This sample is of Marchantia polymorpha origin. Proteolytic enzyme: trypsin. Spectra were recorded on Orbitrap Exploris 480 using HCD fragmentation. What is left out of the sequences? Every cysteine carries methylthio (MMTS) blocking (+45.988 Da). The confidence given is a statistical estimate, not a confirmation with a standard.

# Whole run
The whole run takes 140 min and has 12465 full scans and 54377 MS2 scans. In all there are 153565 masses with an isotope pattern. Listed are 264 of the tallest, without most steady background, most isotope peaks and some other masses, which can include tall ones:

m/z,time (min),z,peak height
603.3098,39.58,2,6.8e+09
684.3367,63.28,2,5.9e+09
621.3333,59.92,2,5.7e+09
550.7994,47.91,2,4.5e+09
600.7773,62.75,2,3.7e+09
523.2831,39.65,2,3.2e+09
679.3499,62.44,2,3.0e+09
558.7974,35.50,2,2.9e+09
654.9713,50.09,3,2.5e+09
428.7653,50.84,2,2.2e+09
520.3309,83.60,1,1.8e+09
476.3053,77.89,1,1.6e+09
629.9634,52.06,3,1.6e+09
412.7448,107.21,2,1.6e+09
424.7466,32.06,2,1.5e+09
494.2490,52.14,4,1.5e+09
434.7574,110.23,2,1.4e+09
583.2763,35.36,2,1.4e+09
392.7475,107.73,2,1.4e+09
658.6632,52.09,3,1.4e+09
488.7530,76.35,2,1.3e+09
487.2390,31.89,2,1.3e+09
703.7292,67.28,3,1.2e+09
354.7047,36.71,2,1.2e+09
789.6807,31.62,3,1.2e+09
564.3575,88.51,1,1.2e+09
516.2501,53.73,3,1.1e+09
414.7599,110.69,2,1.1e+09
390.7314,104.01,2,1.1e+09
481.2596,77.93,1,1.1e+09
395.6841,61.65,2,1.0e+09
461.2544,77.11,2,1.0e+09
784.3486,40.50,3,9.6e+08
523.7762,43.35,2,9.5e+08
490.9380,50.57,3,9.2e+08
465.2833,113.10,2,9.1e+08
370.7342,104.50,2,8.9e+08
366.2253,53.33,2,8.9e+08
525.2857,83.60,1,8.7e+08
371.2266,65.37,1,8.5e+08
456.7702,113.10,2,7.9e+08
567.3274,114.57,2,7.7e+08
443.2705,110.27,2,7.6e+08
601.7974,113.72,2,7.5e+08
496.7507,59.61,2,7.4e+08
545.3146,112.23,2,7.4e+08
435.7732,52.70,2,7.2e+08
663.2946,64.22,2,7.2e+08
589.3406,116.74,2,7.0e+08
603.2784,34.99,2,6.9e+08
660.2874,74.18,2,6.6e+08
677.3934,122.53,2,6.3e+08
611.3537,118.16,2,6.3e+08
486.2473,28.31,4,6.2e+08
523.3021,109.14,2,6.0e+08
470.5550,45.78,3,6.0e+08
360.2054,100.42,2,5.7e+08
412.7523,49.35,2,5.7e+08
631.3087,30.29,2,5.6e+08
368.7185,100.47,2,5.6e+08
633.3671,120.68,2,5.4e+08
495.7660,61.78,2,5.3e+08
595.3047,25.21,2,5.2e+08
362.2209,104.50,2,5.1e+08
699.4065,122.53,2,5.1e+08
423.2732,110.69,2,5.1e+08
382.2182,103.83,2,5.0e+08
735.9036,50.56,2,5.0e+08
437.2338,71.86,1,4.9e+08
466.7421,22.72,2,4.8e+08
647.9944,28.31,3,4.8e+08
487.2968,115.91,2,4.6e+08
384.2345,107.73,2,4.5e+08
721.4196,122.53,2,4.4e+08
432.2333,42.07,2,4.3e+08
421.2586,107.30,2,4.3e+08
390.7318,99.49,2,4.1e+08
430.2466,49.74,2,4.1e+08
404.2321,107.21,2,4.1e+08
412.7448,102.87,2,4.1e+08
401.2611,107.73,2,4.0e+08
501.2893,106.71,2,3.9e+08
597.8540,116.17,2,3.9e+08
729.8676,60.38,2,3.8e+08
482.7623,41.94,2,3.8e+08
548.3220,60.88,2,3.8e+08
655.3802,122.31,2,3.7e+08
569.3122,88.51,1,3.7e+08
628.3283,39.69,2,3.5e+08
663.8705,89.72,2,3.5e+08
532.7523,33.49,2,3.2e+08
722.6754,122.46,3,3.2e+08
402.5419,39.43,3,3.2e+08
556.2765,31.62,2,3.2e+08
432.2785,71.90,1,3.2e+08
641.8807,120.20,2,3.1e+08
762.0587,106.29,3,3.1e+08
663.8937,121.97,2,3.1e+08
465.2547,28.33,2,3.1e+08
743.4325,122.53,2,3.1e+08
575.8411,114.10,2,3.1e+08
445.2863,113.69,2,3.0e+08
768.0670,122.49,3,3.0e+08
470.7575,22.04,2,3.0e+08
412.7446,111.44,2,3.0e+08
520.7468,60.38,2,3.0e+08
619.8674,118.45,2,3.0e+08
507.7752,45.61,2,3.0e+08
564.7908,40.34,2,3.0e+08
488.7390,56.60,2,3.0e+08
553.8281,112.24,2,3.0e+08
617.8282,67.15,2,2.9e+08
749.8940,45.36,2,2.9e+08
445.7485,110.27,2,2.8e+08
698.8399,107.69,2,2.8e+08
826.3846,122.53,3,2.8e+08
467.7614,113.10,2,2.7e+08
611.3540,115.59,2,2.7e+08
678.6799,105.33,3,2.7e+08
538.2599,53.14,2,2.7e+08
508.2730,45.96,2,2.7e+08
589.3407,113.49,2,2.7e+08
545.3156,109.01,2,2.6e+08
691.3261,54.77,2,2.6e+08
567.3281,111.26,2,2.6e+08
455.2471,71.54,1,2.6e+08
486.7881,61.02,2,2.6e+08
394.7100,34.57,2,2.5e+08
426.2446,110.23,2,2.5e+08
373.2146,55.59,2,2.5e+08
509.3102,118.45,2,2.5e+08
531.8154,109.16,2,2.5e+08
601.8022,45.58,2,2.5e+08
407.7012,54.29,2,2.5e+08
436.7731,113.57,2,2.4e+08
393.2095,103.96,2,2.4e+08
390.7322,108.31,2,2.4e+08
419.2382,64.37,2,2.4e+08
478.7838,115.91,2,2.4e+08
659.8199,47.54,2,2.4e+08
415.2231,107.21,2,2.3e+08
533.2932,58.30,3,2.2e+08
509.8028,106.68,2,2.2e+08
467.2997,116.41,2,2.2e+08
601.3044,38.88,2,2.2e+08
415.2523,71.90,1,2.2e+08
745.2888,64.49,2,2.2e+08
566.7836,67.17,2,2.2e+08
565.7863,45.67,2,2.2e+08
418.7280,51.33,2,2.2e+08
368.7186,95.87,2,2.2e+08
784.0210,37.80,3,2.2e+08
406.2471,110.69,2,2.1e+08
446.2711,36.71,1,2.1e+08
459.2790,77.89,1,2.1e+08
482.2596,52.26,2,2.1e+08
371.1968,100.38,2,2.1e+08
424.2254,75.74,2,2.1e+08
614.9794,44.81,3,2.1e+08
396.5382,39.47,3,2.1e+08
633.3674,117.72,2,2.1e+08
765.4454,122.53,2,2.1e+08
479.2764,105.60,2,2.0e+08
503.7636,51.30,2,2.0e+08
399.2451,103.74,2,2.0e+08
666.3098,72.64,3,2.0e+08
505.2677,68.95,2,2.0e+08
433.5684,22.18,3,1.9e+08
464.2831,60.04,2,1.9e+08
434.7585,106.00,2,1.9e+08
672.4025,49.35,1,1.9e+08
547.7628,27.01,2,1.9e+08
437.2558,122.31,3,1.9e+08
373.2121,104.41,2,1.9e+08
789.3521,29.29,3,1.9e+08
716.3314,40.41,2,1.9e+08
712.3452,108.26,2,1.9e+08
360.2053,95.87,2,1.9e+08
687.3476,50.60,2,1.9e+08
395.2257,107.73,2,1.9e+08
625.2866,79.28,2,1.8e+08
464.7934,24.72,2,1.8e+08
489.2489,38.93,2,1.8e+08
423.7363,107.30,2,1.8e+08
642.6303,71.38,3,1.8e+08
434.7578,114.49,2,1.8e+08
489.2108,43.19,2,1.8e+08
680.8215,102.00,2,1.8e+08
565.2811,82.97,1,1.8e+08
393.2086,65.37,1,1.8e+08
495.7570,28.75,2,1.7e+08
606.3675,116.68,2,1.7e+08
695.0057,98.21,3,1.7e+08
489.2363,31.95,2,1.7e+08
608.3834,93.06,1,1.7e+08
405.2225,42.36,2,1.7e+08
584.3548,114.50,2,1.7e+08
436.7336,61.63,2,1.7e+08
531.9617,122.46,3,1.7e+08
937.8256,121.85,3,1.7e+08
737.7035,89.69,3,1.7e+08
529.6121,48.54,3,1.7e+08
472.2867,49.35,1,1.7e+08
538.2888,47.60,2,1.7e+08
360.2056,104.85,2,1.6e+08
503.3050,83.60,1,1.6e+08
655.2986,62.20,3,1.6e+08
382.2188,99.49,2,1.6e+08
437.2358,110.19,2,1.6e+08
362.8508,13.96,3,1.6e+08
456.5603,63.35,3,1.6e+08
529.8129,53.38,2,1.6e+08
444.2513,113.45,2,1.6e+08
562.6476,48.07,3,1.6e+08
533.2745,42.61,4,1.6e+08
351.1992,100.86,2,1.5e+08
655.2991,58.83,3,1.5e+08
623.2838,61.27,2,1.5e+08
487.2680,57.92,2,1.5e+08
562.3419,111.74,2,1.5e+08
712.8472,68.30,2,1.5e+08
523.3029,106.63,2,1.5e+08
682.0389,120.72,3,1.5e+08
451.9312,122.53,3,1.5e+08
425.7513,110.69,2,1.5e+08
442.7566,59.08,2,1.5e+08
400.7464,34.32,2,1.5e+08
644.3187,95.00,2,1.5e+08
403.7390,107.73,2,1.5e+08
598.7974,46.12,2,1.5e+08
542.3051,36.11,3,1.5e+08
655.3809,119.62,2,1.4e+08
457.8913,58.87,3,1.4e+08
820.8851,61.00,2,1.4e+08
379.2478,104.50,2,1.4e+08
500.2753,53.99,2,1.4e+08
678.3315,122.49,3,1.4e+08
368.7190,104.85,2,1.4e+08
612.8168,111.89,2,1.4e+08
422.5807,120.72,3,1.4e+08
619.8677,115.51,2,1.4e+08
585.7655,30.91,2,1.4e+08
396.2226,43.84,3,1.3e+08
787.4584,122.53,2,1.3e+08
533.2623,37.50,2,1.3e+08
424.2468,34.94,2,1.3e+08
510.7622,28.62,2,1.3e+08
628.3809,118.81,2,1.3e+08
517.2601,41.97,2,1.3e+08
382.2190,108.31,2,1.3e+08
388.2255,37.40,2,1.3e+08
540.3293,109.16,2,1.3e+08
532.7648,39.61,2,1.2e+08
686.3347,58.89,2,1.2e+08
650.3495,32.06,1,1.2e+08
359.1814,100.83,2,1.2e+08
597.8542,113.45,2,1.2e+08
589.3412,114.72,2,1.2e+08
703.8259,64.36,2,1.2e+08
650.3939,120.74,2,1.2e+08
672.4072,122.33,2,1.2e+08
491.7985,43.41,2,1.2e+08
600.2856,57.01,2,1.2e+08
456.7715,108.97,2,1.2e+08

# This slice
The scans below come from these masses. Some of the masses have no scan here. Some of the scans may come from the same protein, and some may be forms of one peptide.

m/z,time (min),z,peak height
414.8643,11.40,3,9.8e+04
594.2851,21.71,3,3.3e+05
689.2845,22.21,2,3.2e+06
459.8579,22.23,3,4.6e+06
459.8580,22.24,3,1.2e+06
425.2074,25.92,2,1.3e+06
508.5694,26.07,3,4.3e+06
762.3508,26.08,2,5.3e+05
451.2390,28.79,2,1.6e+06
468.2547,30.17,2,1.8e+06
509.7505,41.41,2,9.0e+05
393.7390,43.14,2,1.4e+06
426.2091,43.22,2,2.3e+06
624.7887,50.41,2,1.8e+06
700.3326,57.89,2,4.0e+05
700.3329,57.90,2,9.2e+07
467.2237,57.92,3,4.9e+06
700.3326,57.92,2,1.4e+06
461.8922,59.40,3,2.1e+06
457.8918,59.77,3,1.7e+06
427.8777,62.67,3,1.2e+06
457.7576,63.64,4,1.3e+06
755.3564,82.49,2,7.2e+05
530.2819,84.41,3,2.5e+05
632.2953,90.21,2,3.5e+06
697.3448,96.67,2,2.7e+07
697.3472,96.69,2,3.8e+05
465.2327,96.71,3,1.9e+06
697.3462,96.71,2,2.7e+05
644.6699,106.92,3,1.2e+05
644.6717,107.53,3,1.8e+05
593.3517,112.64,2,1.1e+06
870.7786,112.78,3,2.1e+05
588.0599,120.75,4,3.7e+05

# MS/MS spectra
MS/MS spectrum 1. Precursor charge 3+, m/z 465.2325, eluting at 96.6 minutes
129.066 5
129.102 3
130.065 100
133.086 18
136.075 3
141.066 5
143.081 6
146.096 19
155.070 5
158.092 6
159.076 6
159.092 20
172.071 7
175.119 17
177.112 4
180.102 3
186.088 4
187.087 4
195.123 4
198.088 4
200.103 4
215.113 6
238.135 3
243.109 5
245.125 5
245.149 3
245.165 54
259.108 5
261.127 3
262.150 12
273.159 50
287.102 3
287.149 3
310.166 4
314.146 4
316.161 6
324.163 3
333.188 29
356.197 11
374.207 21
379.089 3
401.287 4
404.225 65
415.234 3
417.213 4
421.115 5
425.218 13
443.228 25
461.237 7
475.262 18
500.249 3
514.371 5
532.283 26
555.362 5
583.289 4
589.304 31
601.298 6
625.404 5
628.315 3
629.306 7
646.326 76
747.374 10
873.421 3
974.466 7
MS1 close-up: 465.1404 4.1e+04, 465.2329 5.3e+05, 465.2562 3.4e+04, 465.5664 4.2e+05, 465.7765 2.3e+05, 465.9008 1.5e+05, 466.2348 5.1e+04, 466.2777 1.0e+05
Top candidate: [Delta:H(2)C(2)]-VFTSWTGGGAAASR
Confidence: probable
Peak identities:
646.326: y8
404.225: y4
245.165: a2
273.159: b2
589.304: y7
333.188: y3
532.283: y6
443.228: b4-H2O
374.207: b3
159.092: imm W
475.262: y5
175.119: y1
262.150: y2
356.197: b3-H2O
747.374: y9
461.237: b4
172.071: GGG internal
629.306: b5-H2O
143.081: AA internal
316.161: y3-NH3
158.092: y1-NH3
159.076: TG internal
243.109: GGGA internal
129.066: GA internal
245.125: y2-NH3
141.066: TG-H2O internal
186.088: GGA internal
200.103: GAA internal
238.135: y5++
628.315: y8-H2O

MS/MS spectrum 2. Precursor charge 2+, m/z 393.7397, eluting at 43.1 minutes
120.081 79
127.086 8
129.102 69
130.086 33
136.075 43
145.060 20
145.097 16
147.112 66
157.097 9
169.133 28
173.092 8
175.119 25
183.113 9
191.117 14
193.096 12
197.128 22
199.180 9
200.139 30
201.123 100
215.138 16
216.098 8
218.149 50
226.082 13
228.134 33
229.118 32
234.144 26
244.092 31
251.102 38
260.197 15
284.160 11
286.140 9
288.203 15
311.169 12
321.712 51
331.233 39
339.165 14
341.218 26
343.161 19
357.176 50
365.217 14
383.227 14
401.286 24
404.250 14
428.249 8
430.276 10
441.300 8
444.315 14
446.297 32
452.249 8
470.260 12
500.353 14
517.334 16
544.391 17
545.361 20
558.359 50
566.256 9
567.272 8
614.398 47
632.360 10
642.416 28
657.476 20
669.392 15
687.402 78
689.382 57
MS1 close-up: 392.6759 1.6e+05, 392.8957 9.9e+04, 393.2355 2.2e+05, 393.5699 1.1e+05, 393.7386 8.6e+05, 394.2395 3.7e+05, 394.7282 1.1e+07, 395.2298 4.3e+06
Top candidate: GSPVSVLK
Confidence: likely
Peak identities:
129.102: y1-H2O
147.112: y1
321.712: y6++
130.086: y1-NH3
446.297: y4
642.416: y6
545.361: y5
145.060: b2
215.138: y4-NH3++
260.197: y2

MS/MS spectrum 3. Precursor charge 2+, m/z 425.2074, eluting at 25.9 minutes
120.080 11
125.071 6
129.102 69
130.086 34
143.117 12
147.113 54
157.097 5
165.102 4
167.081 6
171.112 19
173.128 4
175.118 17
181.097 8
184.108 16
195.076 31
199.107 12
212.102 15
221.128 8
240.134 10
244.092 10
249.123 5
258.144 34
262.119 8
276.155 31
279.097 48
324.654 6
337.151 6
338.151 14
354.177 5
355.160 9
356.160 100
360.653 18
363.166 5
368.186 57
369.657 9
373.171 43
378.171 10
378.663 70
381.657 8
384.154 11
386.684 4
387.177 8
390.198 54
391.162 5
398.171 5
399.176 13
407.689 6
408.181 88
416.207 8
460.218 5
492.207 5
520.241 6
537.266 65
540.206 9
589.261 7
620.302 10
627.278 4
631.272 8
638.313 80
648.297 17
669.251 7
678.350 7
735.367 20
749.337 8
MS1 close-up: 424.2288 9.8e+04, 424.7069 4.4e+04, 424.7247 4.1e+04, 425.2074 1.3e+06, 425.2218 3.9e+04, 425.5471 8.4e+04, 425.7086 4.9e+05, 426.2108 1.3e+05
Top candidate: NPTFNEK
Confidence: confident
Peak identities:
638.313: y5
129.102: y1-H2O
537.266: y4
368.186: y6++
147.113: y1
390.198: y3
373.171: y3-NH3
130.086: y1-NH3
258.144: y2-H2O
195.076: b2-NH3
276.155: y2
735.367: y6
171.112: PT-CO internal
184.108: a2
212.102: b2
199.107: PT internal
120.080: imm F
244.092: NE internal
620.302: y5-H2O
416.207: precursor-H2O++
181.097: PT-H2O internal
221.128: TF-CO internal
262.119: FN internal
589.261: PTFNE internal
520.241: y4-NH3
492.207: TFNE internal
249.123: TF internal
391.162: FNE internal
460.218: b4
363.166: TFN internal

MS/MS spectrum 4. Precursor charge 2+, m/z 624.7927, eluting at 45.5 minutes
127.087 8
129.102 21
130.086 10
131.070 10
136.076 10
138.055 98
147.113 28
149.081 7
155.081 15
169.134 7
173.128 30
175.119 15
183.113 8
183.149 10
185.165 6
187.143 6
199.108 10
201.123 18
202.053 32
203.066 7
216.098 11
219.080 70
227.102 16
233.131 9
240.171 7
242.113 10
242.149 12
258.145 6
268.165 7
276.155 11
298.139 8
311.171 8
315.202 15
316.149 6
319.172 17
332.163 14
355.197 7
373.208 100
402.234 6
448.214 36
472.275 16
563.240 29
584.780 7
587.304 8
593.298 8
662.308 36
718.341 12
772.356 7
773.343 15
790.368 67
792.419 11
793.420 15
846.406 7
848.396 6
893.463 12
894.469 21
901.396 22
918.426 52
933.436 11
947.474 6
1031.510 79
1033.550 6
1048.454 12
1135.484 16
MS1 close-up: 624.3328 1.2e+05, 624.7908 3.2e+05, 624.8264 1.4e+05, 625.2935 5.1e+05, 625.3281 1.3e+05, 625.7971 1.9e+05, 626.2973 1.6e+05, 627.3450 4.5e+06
Top candidate: LSDSQMDVPEK
Confidence: confident
Peak identities:
373.208: y3
173.128: a2
147.113: y1
129.102: y1-H2O
201.123: b2
472.275: y4
1135.484: y10
718.341: y6
1048.454: y9
933.436: y8
276.155: y2
130.086: y1-NH3
587.304: y5
183.113: b2-H2O
298.139: b3-H2O
355.197: y3-H2O
846.406: y7
258.145: y2-H2O
316.149: b3

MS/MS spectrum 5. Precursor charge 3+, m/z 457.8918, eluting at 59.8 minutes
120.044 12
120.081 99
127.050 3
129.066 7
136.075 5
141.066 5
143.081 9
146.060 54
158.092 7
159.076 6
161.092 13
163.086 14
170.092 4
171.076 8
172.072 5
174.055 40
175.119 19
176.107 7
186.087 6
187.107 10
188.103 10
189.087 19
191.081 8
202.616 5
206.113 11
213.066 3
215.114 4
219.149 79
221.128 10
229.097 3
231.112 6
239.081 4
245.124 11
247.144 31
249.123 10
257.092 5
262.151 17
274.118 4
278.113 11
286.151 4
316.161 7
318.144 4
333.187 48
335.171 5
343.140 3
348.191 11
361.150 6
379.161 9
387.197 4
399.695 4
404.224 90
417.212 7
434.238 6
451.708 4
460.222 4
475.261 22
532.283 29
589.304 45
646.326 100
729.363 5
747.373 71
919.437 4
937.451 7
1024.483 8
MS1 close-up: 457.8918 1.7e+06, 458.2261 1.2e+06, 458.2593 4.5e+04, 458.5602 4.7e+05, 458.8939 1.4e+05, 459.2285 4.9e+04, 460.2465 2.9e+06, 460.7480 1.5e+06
Compared with scan 1, the neutral mass is about 22.02 Da lighter. Recurring here: scan 1's y2, y3, y4, y5, y6, y7, y8 and y9.
Top candidate: VFTSW[Trp->Kynurenin]TGGGAAASR
Confidence: probable
Peak identities:
646.326: y8
120.081: imm F
404.224: y4
219.149: a2
747.373: y9
333.187: y3
589.304: y7
247.144: b2
532.283: y6
475.261: y5
175.119: y1
189.087: TS internal
262.151: y2
161.092: TS-CO internal
278.113: SW[Trp->Kynurenin] internal
348.191: b3
245.124: y2-NH3
221.128: FT-CO internal
249.123: FT internal
143.081: AA internal
379.161: TSW[Trp->Kynurenin] internal
171.076: TS-H2O internal
1024.483: y11
129.066: GA internal
316.161: y3-NH3
937.451: y10
417.212: b4-H2O
158.092: y1-NH3
159.076: TG internal
186.087: GGA internal
361.150: TSW[Trp->Kynurenin]-H2O internal
231.112: FT-H2O internal
172.072: GGG internal
141.066: TG-H2O internal
202.616: y4++
729.363: y9-H2O
387.197: y4-NH3
919.437: y10-H2O
460.222: y10-H2O++
286.151: y7-H2O++

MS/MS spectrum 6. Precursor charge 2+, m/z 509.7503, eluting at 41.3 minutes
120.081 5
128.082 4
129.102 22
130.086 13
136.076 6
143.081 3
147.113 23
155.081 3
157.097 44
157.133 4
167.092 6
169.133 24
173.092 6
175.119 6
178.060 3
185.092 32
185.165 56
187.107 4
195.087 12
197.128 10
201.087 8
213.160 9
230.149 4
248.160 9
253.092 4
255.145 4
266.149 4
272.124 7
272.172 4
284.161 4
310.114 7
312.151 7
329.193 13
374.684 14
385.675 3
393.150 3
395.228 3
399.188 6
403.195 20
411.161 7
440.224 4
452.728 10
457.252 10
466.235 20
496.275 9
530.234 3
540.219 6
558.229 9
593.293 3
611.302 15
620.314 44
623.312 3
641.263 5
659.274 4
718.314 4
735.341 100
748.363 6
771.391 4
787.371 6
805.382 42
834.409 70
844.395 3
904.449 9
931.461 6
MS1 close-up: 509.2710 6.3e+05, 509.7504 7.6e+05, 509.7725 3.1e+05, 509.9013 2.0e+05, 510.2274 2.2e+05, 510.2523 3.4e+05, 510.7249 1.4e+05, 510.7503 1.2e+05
Top candidate: SPVDYQGPR
Confidence: confident
Peak identities:
735.341: y6
834.409: y7
157.097: a2
620.314: y5
185.092: b2
169.133: PV-CO internal
466.235: y8++
329.193: y3
197.128: PV internal
457.252: y4
931.461: y8
175.119: y1
136.076: imm Y
399.188: b4
440.224: y4-NH3
255.145: y2-NH3
284.161: b3
718.314: y6-NH3
266.149: b3-H2O
272.172: y2
155.081: GP internal

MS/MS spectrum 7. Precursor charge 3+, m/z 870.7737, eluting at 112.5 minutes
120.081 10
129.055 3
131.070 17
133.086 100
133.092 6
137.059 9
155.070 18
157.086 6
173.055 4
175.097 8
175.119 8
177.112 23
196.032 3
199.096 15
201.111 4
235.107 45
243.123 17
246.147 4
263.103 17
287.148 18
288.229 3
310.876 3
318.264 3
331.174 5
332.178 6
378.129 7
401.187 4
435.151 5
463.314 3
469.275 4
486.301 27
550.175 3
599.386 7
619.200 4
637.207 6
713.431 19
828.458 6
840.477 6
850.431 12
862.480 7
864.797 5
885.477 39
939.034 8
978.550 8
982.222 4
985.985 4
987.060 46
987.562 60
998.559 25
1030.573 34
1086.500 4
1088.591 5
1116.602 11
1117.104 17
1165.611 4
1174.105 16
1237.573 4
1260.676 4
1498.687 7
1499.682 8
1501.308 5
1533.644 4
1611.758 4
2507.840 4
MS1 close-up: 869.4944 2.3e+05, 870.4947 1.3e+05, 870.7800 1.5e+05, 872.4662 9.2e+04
Top candidate: DFDGDSPPVRPVSEILGDNIPTLR as its M+1 isotope
Confidence: confident
Peak identities:
987.562: y18++ iso1
987.060: y18++
235.107: a2
885.477: y8
1030.573: y19++
486.301: y4
998.559: y9
713.431: y6
263.103: b2
1117.104: y21++ iso1
1174.105: y22++
1116.602: y21++
120.081: imm F
978.550: y18-NH3++
175.119: y1
1499.682: b14 iso1
378.129: b3
599.386: y5
1498.687: b14
828.458: y7
840.477: y15++
637.207: b6
435.151: b4
1611.758: b15
1165.611: y22-NH3++
1086.500: b10
619.200: b6-H2O
469.275: y4-NH3
173.055: DG internal
550.175: b5

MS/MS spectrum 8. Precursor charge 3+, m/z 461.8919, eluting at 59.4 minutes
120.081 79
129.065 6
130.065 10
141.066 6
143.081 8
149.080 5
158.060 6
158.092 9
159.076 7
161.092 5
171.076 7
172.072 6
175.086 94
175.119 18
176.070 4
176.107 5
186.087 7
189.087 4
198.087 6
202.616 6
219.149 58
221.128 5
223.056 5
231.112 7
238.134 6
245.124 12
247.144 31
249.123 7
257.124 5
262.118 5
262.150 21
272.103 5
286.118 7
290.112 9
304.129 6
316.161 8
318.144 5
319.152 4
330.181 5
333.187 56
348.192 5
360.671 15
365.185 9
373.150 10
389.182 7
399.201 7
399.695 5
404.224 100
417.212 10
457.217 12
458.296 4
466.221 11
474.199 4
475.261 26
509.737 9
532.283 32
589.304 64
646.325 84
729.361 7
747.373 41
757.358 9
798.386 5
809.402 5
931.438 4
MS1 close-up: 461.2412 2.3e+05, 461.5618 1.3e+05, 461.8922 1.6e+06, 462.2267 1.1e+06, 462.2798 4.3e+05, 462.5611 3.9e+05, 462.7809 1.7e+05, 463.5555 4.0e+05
Against scan 1, the neutral mass is about 10.02 Da lighter. The peaks in common include that scan's y3, y4, y5, y5++, y6, y7, y8 and y9.
Top candidate: VFTSW[Oxidation]TGGGAAASR
Confidence: likely
Peak identities:
404.224: y4
646.325: y8
120.081: imm F
589.304: y7
219.149: a2
333.187: y3
747.373: y9
532.283: y6
247.144: b2
475.261: y5
262.150: y2
175.119: y1
245.124: y2-NH3
466.221: y10-H2O++
417.212: b4-H2O
365.185: y9-H2O++
509.737: y11-H2O++
290.112: SW[Oxidation] internal
158.092: y1-NH3
143.081: AA internal
316.161: y3-NH3
159.076: TG internal
186.087: GGA internal
729.361: y9-H2O
249.123: FT internal
231.112: FT-H2O internal
286.118: W[Oxidation]T-H2O internal
171.076: TS-H2O internal
129.065: GA internal
202.616: y4++
238.134: y5++
141.066: TG-H2O internal
304.129: W[Oxidation]T internal
172.072: GGG internal
221.128: FT-CO internal
330.181: b3-H2O
348.192: b3
272.103: SW[Oxidation]-H2O internal
161.092: TS-CO internal
262.118: SW[Oxidation]-CO internal
257.124: GGAA internal
931.438: y10-H2O
189.087: TS internal

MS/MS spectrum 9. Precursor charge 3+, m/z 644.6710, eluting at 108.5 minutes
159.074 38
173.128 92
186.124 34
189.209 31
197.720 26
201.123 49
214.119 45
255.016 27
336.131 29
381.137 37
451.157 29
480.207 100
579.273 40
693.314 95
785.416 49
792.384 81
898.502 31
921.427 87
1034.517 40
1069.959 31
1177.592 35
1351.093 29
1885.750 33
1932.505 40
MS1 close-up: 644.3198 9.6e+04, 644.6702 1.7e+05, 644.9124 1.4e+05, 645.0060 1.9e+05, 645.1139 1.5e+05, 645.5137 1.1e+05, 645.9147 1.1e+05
Top candidate: TVTGIQGQLLEVNVVGCR
Confidence: confident
Peak identities:
480.207: y4
693.314: y6
173.128: a2
921.427: y8
792.384: y7
201.123: b2
785.416: b8
214.119: VN internal
579.273: y5
1034.517: y9
381.137: y3
186.124: VN-CO internal
898.502: b9

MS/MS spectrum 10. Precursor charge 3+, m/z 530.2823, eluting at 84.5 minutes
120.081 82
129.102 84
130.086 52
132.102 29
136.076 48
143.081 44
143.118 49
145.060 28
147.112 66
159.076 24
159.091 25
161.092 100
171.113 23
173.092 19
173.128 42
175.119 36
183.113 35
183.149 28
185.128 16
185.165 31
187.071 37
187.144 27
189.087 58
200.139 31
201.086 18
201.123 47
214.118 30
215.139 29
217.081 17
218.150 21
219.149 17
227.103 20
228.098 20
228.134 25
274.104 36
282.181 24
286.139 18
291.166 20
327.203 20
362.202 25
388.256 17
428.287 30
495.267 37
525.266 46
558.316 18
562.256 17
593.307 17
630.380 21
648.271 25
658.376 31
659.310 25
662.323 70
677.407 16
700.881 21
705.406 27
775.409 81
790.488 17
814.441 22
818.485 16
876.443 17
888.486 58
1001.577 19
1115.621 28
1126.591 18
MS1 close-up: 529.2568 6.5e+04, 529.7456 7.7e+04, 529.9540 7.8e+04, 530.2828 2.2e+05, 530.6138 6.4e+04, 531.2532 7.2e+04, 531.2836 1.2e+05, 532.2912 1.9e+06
Top candidate: TSGEVNLILHYAGSK
Confidence: confident
Peak identities:
161.092: a2
129.102: y1-H2O
775.409: y7
662.323: y6
147.112: y1
189.087: b2
888.486: y8
130.086: y1-NH3
136.076: imm Y
525.266: y5
274.104: SGE internal
1115.621: y10
362.202: y4
700.881: y13++
291.166: y3
327.203: VNL internal
228.098: b3-H2O
1001.577: y9
173.092: y4-NH3++
286.139: GEV internal
558.316: y10++

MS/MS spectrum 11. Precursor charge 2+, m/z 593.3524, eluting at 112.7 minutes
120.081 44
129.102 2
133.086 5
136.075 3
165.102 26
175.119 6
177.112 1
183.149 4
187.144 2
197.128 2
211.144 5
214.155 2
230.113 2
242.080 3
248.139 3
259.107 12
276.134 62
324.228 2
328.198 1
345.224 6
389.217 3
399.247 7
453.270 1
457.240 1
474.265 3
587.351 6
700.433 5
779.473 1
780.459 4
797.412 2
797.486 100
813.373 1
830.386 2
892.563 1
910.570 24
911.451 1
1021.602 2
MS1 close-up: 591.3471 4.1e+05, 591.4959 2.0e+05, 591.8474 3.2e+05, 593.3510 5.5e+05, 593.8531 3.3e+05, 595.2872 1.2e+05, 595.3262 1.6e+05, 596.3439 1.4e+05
Top candidate: FQIPLIEGLR
Confidence: confident
Peak identities:
797.486: y7
276.134: b2
120.081: imm F
910.570: y8
259.107: b2-NH3
399.247: y7++
345.224: y3
175.119: y1
587.351: y5
211.144: IP internal
700.433: y6
183.149: IP-CO internal
780.459: y7-NH3
248.139: a2
389.217: b3
474.265: y4
324.228: IPL internal
1021.602: y9-NH3
779.473: y7-H2O
453.270: PLIE internal
328.198: y3-NH3
892.563: y8-H2O
457.240: y4-NH3

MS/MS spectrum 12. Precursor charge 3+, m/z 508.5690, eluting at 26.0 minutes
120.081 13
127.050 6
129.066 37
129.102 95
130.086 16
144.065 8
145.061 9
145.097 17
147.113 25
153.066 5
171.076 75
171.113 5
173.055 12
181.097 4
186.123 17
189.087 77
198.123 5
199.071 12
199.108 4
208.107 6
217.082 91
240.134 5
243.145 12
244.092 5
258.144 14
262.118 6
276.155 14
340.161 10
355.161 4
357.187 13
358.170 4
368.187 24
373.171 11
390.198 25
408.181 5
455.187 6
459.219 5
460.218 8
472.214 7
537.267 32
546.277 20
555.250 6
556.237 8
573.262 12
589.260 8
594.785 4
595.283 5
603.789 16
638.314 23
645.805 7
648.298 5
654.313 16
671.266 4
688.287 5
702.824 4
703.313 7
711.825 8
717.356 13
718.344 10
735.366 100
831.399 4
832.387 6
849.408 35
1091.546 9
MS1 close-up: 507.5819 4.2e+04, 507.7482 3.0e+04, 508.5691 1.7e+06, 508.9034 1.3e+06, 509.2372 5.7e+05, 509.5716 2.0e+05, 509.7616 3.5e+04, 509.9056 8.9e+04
Relative to scan 3, the neutral mass is about 674.28 Da heavier. Recurring here: that scan's y1, y2, y3, y4, y5, y6 and y6++.
Top candidate: TDTDGGKNPTFNEK
Confidence: confident
Peak identities:
735.366: y6
129.102: y1-H2O
217.082: b2
189.087: a2
849.408: y7
537.267: y4
147.113: y1
390.198: y3
368.187: y6++
638.314: y5
546.277: y10++
186.123: GK internal
130.086: y1-NH3
654.313: y12++
603.789: y11++
258.144: y2-H2O
276.155: y2
357.187: GGKN internal
120.081: imm F
717.356: y6-H2O
243.145: KN internal
199.071: b2-H2O
173.055: DG internal
373.171: y3-NH3
718.344: y6-NH3
1091.546: y10
145.061: DG-CO internal
711.825: y13++
589.260: PTFNE internal
460.218: NPTF internal
703.313: y13-NH3++
645.805: y12-NH3++
832.387: y7-NH3
262.118: FN internal
244.092: NE internal
595.283: y11-H2O++ iso1
171.113: PT-CO internal
358.170: DGGK internal
199.108: PT internal
702.824: y13-H2O++
831.399: y7-H2O
594.785: y11-H2O++
181.097: PT-H2O internal

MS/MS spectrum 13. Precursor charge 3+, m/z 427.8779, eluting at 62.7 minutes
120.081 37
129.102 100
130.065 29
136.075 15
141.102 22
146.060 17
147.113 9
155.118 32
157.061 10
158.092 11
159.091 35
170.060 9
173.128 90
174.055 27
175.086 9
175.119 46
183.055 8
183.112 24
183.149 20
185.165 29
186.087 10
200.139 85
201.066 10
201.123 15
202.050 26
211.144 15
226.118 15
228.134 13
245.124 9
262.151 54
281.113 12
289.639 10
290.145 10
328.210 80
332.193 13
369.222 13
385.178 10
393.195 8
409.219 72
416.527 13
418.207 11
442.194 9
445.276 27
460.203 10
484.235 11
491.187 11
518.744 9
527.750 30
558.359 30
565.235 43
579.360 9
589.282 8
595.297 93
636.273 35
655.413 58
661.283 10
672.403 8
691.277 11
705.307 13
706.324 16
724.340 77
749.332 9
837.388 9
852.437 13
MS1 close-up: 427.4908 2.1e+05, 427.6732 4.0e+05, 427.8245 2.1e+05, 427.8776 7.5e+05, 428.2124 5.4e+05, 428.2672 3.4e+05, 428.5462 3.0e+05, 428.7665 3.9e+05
Top candidate: NLSDKEWFSR
Confidence: confident
Peak identities:
595.297: y4
200.139: a2
724.340: y5
409.219: y3
262.151: y2
175.119: y1
120.081: imm F
159.091: imm W
527.750: y8++
706.324: y5-H2O
852.437: y6
228.134: b2
158.092: y1-NH3
484.235: y7++
418.207: y6-NH3++
289.639: y4-NH3++
460.203: SDKE internal
245.124: y2-NH3
518.744: y8-H2O++

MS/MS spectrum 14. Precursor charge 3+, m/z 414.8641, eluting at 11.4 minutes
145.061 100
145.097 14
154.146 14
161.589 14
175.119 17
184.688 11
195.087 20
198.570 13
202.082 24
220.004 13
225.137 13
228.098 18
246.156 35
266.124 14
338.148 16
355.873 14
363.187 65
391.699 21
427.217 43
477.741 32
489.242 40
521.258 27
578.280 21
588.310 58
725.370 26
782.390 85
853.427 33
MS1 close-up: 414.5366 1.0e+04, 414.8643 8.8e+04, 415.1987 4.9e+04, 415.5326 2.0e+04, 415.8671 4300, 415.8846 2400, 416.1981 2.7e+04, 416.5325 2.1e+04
Top candidate: unidentified

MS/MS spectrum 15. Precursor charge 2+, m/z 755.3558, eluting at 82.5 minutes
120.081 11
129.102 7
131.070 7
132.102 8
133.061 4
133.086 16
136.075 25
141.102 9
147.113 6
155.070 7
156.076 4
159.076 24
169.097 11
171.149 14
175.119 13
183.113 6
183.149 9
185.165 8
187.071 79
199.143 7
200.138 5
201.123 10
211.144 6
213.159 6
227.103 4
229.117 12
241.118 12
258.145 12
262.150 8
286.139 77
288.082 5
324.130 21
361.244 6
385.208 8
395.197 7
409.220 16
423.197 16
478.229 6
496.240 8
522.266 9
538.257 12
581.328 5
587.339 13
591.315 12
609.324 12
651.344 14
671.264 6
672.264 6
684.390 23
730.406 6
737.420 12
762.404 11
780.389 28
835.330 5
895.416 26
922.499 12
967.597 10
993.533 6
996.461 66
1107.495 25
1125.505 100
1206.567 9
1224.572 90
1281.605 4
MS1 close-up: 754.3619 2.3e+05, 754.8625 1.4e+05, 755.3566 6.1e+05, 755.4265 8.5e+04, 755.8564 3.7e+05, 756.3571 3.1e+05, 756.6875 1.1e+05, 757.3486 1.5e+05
Top candidate: DAVVETDELEFSR
Confidence: confident
Peak identities:
1125.505: y9
1224.572: y10
187.071: b2
286.139: b3
996.461: y8
780.389: y6
895.416: y7
1107.495: y9-H2O
159.076: a2
409.220: y3
171.149: VV-CO internal
651.344: y5
175.119: y1
229.117: VE internal
538.257: y4
258.145: a3
120.081: imm F
201.123: VE-CO internal
1206.567: y10-H2O
496.240: b5-H2O
385.208: b4
262.150: y2
199.143: VV internal

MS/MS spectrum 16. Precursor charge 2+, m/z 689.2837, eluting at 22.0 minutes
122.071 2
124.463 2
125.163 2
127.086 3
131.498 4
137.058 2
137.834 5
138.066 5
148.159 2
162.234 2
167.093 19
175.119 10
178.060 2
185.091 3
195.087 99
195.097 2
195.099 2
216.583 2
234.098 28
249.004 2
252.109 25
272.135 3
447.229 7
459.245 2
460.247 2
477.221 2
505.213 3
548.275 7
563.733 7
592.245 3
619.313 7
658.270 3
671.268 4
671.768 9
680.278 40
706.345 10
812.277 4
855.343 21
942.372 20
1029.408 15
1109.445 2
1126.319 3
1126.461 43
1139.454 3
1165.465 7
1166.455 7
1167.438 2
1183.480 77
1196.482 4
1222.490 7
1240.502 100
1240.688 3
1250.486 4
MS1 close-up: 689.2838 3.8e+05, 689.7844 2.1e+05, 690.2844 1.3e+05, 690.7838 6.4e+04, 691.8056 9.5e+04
Top candidate: HGGPSSCSATGTNR
Confidence: confident
Peak identities:
1240.502: y13
195.087: b2
1183.480: y12
1126.461: y11
680.278: precursor-H2O++
234.098: b3-H2O
252.109: b3
855.343: y8
942.372: y9
167.093: a2
1029.408: y10
706.345: y7
175.119: y1
548.275: y5
563.733: y11++
619.313: y6
447.229: y4
1166.455: y12-NH3
1222.490: y13-H2O
1165.465: y12-H2O
812.277: b9-H2O
185.091: PS internal
592.245: y12++
505.213: b6-H2O
272.135: y2-NH3

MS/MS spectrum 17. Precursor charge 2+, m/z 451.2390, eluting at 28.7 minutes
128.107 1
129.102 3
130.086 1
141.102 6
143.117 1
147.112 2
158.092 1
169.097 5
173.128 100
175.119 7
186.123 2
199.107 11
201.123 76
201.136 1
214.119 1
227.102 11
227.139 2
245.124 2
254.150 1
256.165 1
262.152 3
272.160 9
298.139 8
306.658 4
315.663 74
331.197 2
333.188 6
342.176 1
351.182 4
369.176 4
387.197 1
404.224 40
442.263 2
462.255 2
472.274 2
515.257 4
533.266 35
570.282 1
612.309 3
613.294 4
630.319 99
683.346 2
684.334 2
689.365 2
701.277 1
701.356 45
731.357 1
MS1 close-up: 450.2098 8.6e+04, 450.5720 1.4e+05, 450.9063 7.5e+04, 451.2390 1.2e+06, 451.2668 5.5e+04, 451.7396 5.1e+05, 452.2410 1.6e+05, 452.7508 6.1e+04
Top candidate: SLAPAWEK
Confidence: possible
Peak identities:
173.128: a2
630.319: y5
201.123: b2
315.663: y5++
701.356: y6
533.266: y4
272.160: b3
141.102: AP-CO internal
169.097: AP internal
613.294: y5-NH3
351.182: y6++
515.257: y4-H2O
306.658: y5-H2O++
129.102: y1-H2O
612.309: y5-H2O
147.112: y1
684.334: y6-NH3
683.346: y6-H2O
342.176: y6-H2O++
130.086: y1-NH3
254.150: b3-H2O

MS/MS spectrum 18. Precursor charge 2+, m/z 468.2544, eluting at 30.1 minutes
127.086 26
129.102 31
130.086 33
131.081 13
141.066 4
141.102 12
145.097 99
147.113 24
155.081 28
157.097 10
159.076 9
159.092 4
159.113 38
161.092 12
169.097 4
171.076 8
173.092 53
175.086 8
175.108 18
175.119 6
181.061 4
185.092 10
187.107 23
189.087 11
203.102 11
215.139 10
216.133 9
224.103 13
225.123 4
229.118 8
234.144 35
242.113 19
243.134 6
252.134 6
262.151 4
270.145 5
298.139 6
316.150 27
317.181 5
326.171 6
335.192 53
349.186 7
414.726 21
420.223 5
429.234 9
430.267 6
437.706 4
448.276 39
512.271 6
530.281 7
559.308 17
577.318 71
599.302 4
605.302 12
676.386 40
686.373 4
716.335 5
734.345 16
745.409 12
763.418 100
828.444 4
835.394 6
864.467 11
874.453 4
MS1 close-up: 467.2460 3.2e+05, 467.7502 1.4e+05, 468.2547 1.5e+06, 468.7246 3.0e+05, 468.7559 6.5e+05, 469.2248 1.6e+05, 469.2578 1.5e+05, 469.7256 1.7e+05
Top candidate: ATSVELTSK
Confidence: confident
Peak identities:
763.418: y7
145.097: a2
577.318: y5
335.192: y3
173.092: b2
676.386: y6
448.276: y4
159.113: SV-CO internal
234.144: y2
130.086: y1-NH3
129.102: y1-H2O
155.081: b2-H2O
316.150: SVE internal
147.113: y1
187.107: SV internal
242.113: b3-H2O
559.308: y5-H2O
745.409: y7-H2O
161.092: TS-CO internal
189.087: TS internal
864.467: y8
215.139: LT internal
216.133: y2-H2O
429.234: SVEL internal
229.118: VE internal
171.076: TS-H2O internal
430.267: y4-H2O
243.134: EL internal
298.139: SVE-H2O internal
317.181: y3-H2O
169.097: SV-H2O internal
225.123: EL-H2O internal

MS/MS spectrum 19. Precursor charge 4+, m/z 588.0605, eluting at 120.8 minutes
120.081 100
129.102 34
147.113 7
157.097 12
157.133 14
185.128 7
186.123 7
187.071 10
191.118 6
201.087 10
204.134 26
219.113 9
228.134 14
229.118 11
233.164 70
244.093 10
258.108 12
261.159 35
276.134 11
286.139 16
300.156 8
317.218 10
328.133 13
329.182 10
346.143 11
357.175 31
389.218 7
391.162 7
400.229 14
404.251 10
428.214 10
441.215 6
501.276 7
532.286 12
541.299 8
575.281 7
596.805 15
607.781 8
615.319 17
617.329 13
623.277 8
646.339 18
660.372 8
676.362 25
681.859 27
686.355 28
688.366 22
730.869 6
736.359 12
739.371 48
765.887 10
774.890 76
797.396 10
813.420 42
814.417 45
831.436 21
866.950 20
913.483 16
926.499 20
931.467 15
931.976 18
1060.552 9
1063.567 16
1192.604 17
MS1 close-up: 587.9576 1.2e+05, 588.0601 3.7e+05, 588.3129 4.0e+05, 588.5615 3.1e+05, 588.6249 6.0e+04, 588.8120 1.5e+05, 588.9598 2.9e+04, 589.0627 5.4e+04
Top candidate: LFAGVEAIADAVEHLHSGQSLGK
Confidence: confident
Peak identities:
120.081: imm F
774.890: y15++
233.164: a2
739.371: y14++
814.417: y8 iso1
813.420: y8
261.159: b2
129.102: y1-H2O
357.175: AGVE internal
681.859: y13++
204.134: y2
676.362: y7
688.366: b7
831.436: y16++
926.499: y9
866.950: y17++
646.339: y12++
931.976: y18++ iso1
1192.604: y11
286.139: GVE internal
1063.567: y10
596.805: y11++
931.467: y18++
228.134: AGV internal
157.133: AI-CO internal
617.329: b6
258.108: ADA internal
157.097: GV internal
532.286: y10++
276.134: FAG internal
229.118: VE internal
765.887: y15-H2O++
404.251: y4
329.182: QSL internal
187.071: AD internal
317.218: y3
201.087: EA internal
219.113: FA internal
660.372: a7
300.156: VEA internal
185.128: AI internal
186.123: y2-H2O
389.218: b4
147.113: y1
191.118: FA-CO internal

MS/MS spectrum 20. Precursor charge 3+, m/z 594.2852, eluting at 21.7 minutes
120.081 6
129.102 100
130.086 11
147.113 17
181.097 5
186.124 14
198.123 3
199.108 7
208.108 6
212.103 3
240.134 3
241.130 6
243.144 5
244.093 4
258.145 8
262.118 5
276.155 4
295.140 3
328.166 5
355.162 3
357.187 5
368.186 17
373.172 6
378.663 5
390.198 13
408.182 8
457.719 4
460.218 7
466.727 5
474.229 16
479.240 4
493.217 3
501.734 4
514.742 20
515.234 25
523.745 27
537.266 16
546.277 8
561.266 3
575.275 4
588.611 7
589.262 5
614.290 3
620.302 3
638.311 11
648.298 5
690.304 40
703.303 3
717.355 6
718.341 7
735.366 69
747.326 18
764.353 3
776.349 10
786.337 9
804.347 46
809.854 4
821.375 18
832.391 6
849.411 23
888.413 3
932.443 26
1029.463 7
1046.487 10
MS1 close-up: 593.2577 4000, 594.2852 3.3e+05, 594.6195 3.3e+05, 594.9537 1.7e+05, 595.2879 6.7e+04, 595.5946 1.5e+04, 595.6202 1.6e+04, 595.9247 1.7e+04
Relative to scan 12, the neutral mass is about 257.15 Da heavier. Shared peaks include scan 12's y2, y3, y4, y5, y6, y6++, y7 and y10++. Shifted by that mass: that scan's b2 to 474.229 (b4 here).
Top candidate: TRTDTDGGKNPTFNEK
Confidence: confident
Peak identities:
129.102: y1-H2O
735.366: y6
804.347: b8
690.304: b6
523.745: b10++
932.443: b9
515.234: b10-NH3++
849.411: y7
514.742: b10-H2O++
747.326: b7
147.113: y1
368.186: y6++
474.229: b4
537.266: y4
186.124: GK internal
390.198: y3
638.311: y5
130.086: y1-NH3
776.349: a8
1046.487: b10
786.337: b8-H2O
258.145: y2-H2O
546.277: y10++
460.218: NPTF internal
588.611: precursor-NH3+++
1029.463: b10-NH3
199.108: PT internal
718.341: y6-NH3
717.355: y6-H2O
241.130: b2-NH3
373.172: y3-NH3
120.081: imm F
243.144: KN internal
357.187: GGKN internal
589.262: PTFNE internal
466.727: b9++
262.118: FN internal
181.097: PT-H2O internal
244.093: NE internal
457.719: b9-H2O++
276.155: y2
575.275: b5
620.302: y5-H2O
212.103: NP internal

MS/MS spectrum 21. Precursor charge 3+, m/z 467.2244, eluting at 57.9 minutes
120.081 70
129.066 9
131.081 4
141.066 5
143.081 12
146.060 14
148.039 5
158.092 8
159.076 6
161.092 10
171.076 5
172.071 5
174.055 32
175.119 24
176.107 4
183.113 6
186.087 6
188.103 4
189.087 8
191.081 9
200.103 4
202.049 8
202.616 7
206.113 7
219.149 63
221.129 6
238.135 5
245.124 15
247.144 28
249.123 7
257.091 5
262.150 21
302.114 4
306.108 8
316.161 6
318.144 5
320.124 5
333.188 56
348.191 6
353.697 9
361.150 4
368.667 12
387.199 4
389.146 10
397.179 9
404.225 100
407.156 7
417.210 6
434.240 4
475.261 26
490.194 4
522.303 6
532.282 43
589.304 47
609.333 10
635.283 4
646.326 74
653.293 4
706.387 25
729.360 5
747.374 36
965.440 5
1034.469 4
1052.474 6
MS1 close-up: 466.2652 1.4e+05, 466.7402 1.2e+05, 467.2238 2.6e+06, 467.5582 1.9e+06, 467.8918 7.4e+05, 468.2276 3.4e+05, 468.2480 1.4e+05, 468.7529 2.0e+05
Compared with scan 1, the neutral mass is about 5.98 Da heavier. The peaks in common include scan 1's y3, y4, y5, y5++, y6, y7, y8 and y9.
Top candidate: VFTSW[Dioxidation]TGGGAAASR
Confidence: probable
Peak identities:
404.225: y4
646.326: y8
120.081: imm F
219.149: a2
333.188: y3
589.304: y7
532.282: y6
747.374: y9
247.144: b2
475.261: y5
175.119: y1
262.150: y2
245.124: y2-NH3
143.081: AA internal
161.092: TS-CO internal
389.146: TSW[Dioxidation]-H2O internal
129.066: GA internal
158.092: y1-NH3
189.087: TS internal
306.108: SW[Dioxidation] internal
407.156: TSW[Dioxidation] internal
249.123: FT internal
202.616: y4++
417.210: b4-H2O
221.129: FT-CO internal
316.161: y3-NH3
348.191: b3
186.087: GGA internal
159.076: TG internal
1052.474: y11
172.071: GGG internal
238.135: y5++
171.076: TS-H2O internal
320.124: W[Dioxidation]T internal
965.440: y10
729.360: y9-H2O
141.066: TG-H2O internal
200.103: GAA internal
387.199: y4-NH3
653.293: b5
302.114: W[Dioxidation]T-H2O internal
635.283: b5-H2O
131.081: TG-CO internal
1034.469: y11-H2O

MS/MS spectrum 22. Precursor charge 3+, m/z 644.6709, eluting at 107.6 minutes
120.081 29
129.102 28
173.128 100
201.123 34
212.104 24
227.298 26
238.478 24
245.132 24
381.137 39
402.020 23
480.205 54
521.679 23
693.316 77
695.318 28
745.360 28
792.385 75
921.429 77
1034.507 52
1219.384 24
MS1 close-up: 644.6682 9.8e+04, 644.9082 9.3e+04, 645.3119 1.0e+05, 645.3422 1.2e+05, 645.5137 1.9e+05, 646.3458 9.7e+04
The same precursor as scan 9. Recurring here: scan 9's b2, y3, y4, y6, y7, y8 and y9.
Top candidate: TVTGIQGQLLEVNVVGCR
Confidence: probable
Peak identities:
173.128: a2
693.316: y6
921.429: y8
792.385: y7
480.205: y4
1034.507: y9
381.137: y3
201.123: b2

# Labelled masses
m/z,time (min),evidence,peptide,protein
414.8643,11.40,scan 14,not assigned,-
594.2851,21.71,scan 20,TRTDTDGGKNPTFNEK,C2 domain-containing protein (A0A176VHY6)
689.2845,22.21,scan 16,HGGPSSCSATGTNR,"Protease 1 (P15636) of Achromobacter lyticus, a contaminant"
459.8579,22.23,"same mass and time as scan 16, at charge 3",HGGPSSCSATGTNR,"Protease 1 (P15636) of Achromobacter lyticus, a contaminant"
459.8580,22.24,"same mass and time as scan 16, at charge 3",HGGPSSCSATGTNR,"Protease 1 (P15636) of Achromobacter lyticus, a contaminant"
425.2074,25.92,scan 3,NPTFNEK,C2 domain-containing protein (A0A176VHY6)
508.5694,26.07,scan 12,TDTDGGKNPTFNEK,C2 domain-containing protein (A0A176VHY6)
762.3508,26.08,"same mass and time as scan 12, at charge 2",TDTDGGKNPTFNEK,C2 domain-containing protein (A0A176VHY6)
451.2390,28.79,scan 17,SLAPAWEK (uncertain),"protein disulfide-isomerase (A0A176WGK3), if the peptide is right"
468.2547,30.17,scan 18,ATSVELTSK,protein disulfide-isomerase (A0A176WGK3)
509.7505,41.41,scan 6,SPVDYQGPR,protein disulfide-isomerase (A0A176WGK3)
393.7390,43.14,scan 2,GSPVSVLK (uncertain),-
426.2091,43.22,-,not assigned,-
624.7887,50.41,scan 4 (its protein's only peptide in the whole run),LSDSQMDVPEK,Fe2OG dioxygenase domain-containing protein (A0A176WKE4) (rests on one peptide)
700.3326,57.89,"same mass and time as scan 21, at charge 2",VFTSW[Dioxidation]TGGGAAASR,"Protease 1 (P15636) of Achromobacter lyticus, a contaminant"
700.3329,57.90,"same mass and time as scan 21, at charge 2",VFTSW[Dioxidation]TGGGAAASR,"Protease 1 (P15636) of Achromobacter lyticus, a contaminant"
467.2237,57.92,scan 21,VFTSW[Dioxidation]TGGGAAASR,"Protease 1 (P15636) of Achromobacter lyticus, a contaminant"
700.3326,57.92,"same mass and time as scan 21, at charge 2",VFTSW[Dioxidation]TGGGAAASR,"Protease 1 (P15636) of Achromobacter lyticus, a contaminant"
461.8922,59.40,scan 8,VFTSW[Oxidation]TGGGAAASR (uncertain),"Protease 1 (P15636) of Achromobacter lyticus, a contaminant, if the peptide is right"
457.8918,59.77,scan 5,VFTSW[Trp->Kynurenin]TGGGAAASR,"Protease 1 (P15636) of Achromobacter lyticus, a contaminant"
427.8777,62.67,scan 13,NLSDKEWFSR,C2 domain-containing protein (A0A176VHY6)
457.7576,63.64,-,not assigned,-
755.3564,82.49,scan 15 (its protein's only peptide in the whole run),DAVVETDELEFSR,Ribosomal RNA-processing protein 14/surfeit locus protein 6 C-terminal domain-containing protein (A0A176VU80) (rests on one peptide)
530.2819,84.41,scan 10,TSGEVNLILHYAGSK,C2 domain-containing protein (A0A176VHY6)
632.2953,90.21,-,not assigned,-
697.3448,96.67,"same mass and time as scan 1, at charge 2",[Delta:H(2)C(2)]-VFTSWTGGGAAASR,"Protease 1 (P15636) of Achromobacter lyticus, a contaminant"
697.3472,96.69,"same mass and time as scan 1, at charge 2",[Delta:H(2)C(2)]-VFTSWTGGGAAASR,"Protease 1 (P15636) of Achromobacter lyticus, a contaminant"
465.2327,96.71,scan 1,[Delta:H(2)C(2)]-VFTSWTGGGAAASR,"Protease 1 (P15636) of Achromobacter lyticus, a contaminant"
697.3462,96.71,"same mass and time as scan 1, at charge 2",[Delta:H(2)C(2)]-VFTSWTGGGAAASR,"Protease 1 (P15636) of Achromobacter lyticus, a contaminant"
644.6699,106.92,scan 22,TVTGIQGQLLEVNVVGCR,C2 domain-containing protein (A0A176VHY6)
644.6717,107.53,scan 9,TVTGIQGQLLEVNVVGCR,C2 domain-containing protein (A0A176VHY6)
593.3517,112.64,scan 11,FQIPLIEGLR,C2 domain-containing protein (A0A176VHY6)
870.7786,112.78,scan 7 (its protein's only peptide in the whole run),DFDGDSPPVRPVSEILGDNIPTLR as its M+1 isotope,Arf-GAP domain-containing protein (A0A176WNZ8) (rests on one peptide)
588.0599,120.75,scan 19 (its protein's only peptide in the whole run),LFAGVEAIADAVEHLHSGQSLGK,Enoyl reductase (ER) domain-containing protein (A0A176WQ20) (rests on one peptide)

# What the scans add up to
- Scans 1, 5, 16 and 21: 2 peptides of Protease 1 (P15636, Achromobacter lyticus), a common contaminant. These scans cover residues 415-428 and 435-448 of its 653 residues. Scan 8 may belong here too.
- Scans 3, 9, 10, 11, 12, 13, 20 and 22: 7 peptides of C2 domain-containing protein (AXG93_17s1130, A0A176VHY6). These scans cover residues 4-31, 47-72 and 119-133 of its 341 residues.
- Scans 6 and 18: 2 peptides of protein disulfide-isomerase (AXG93_1793s1430, A0A176WGK3). These scans cover residues 115-123 and 158-166 of its 431 residues. Scan 17 may belong here too.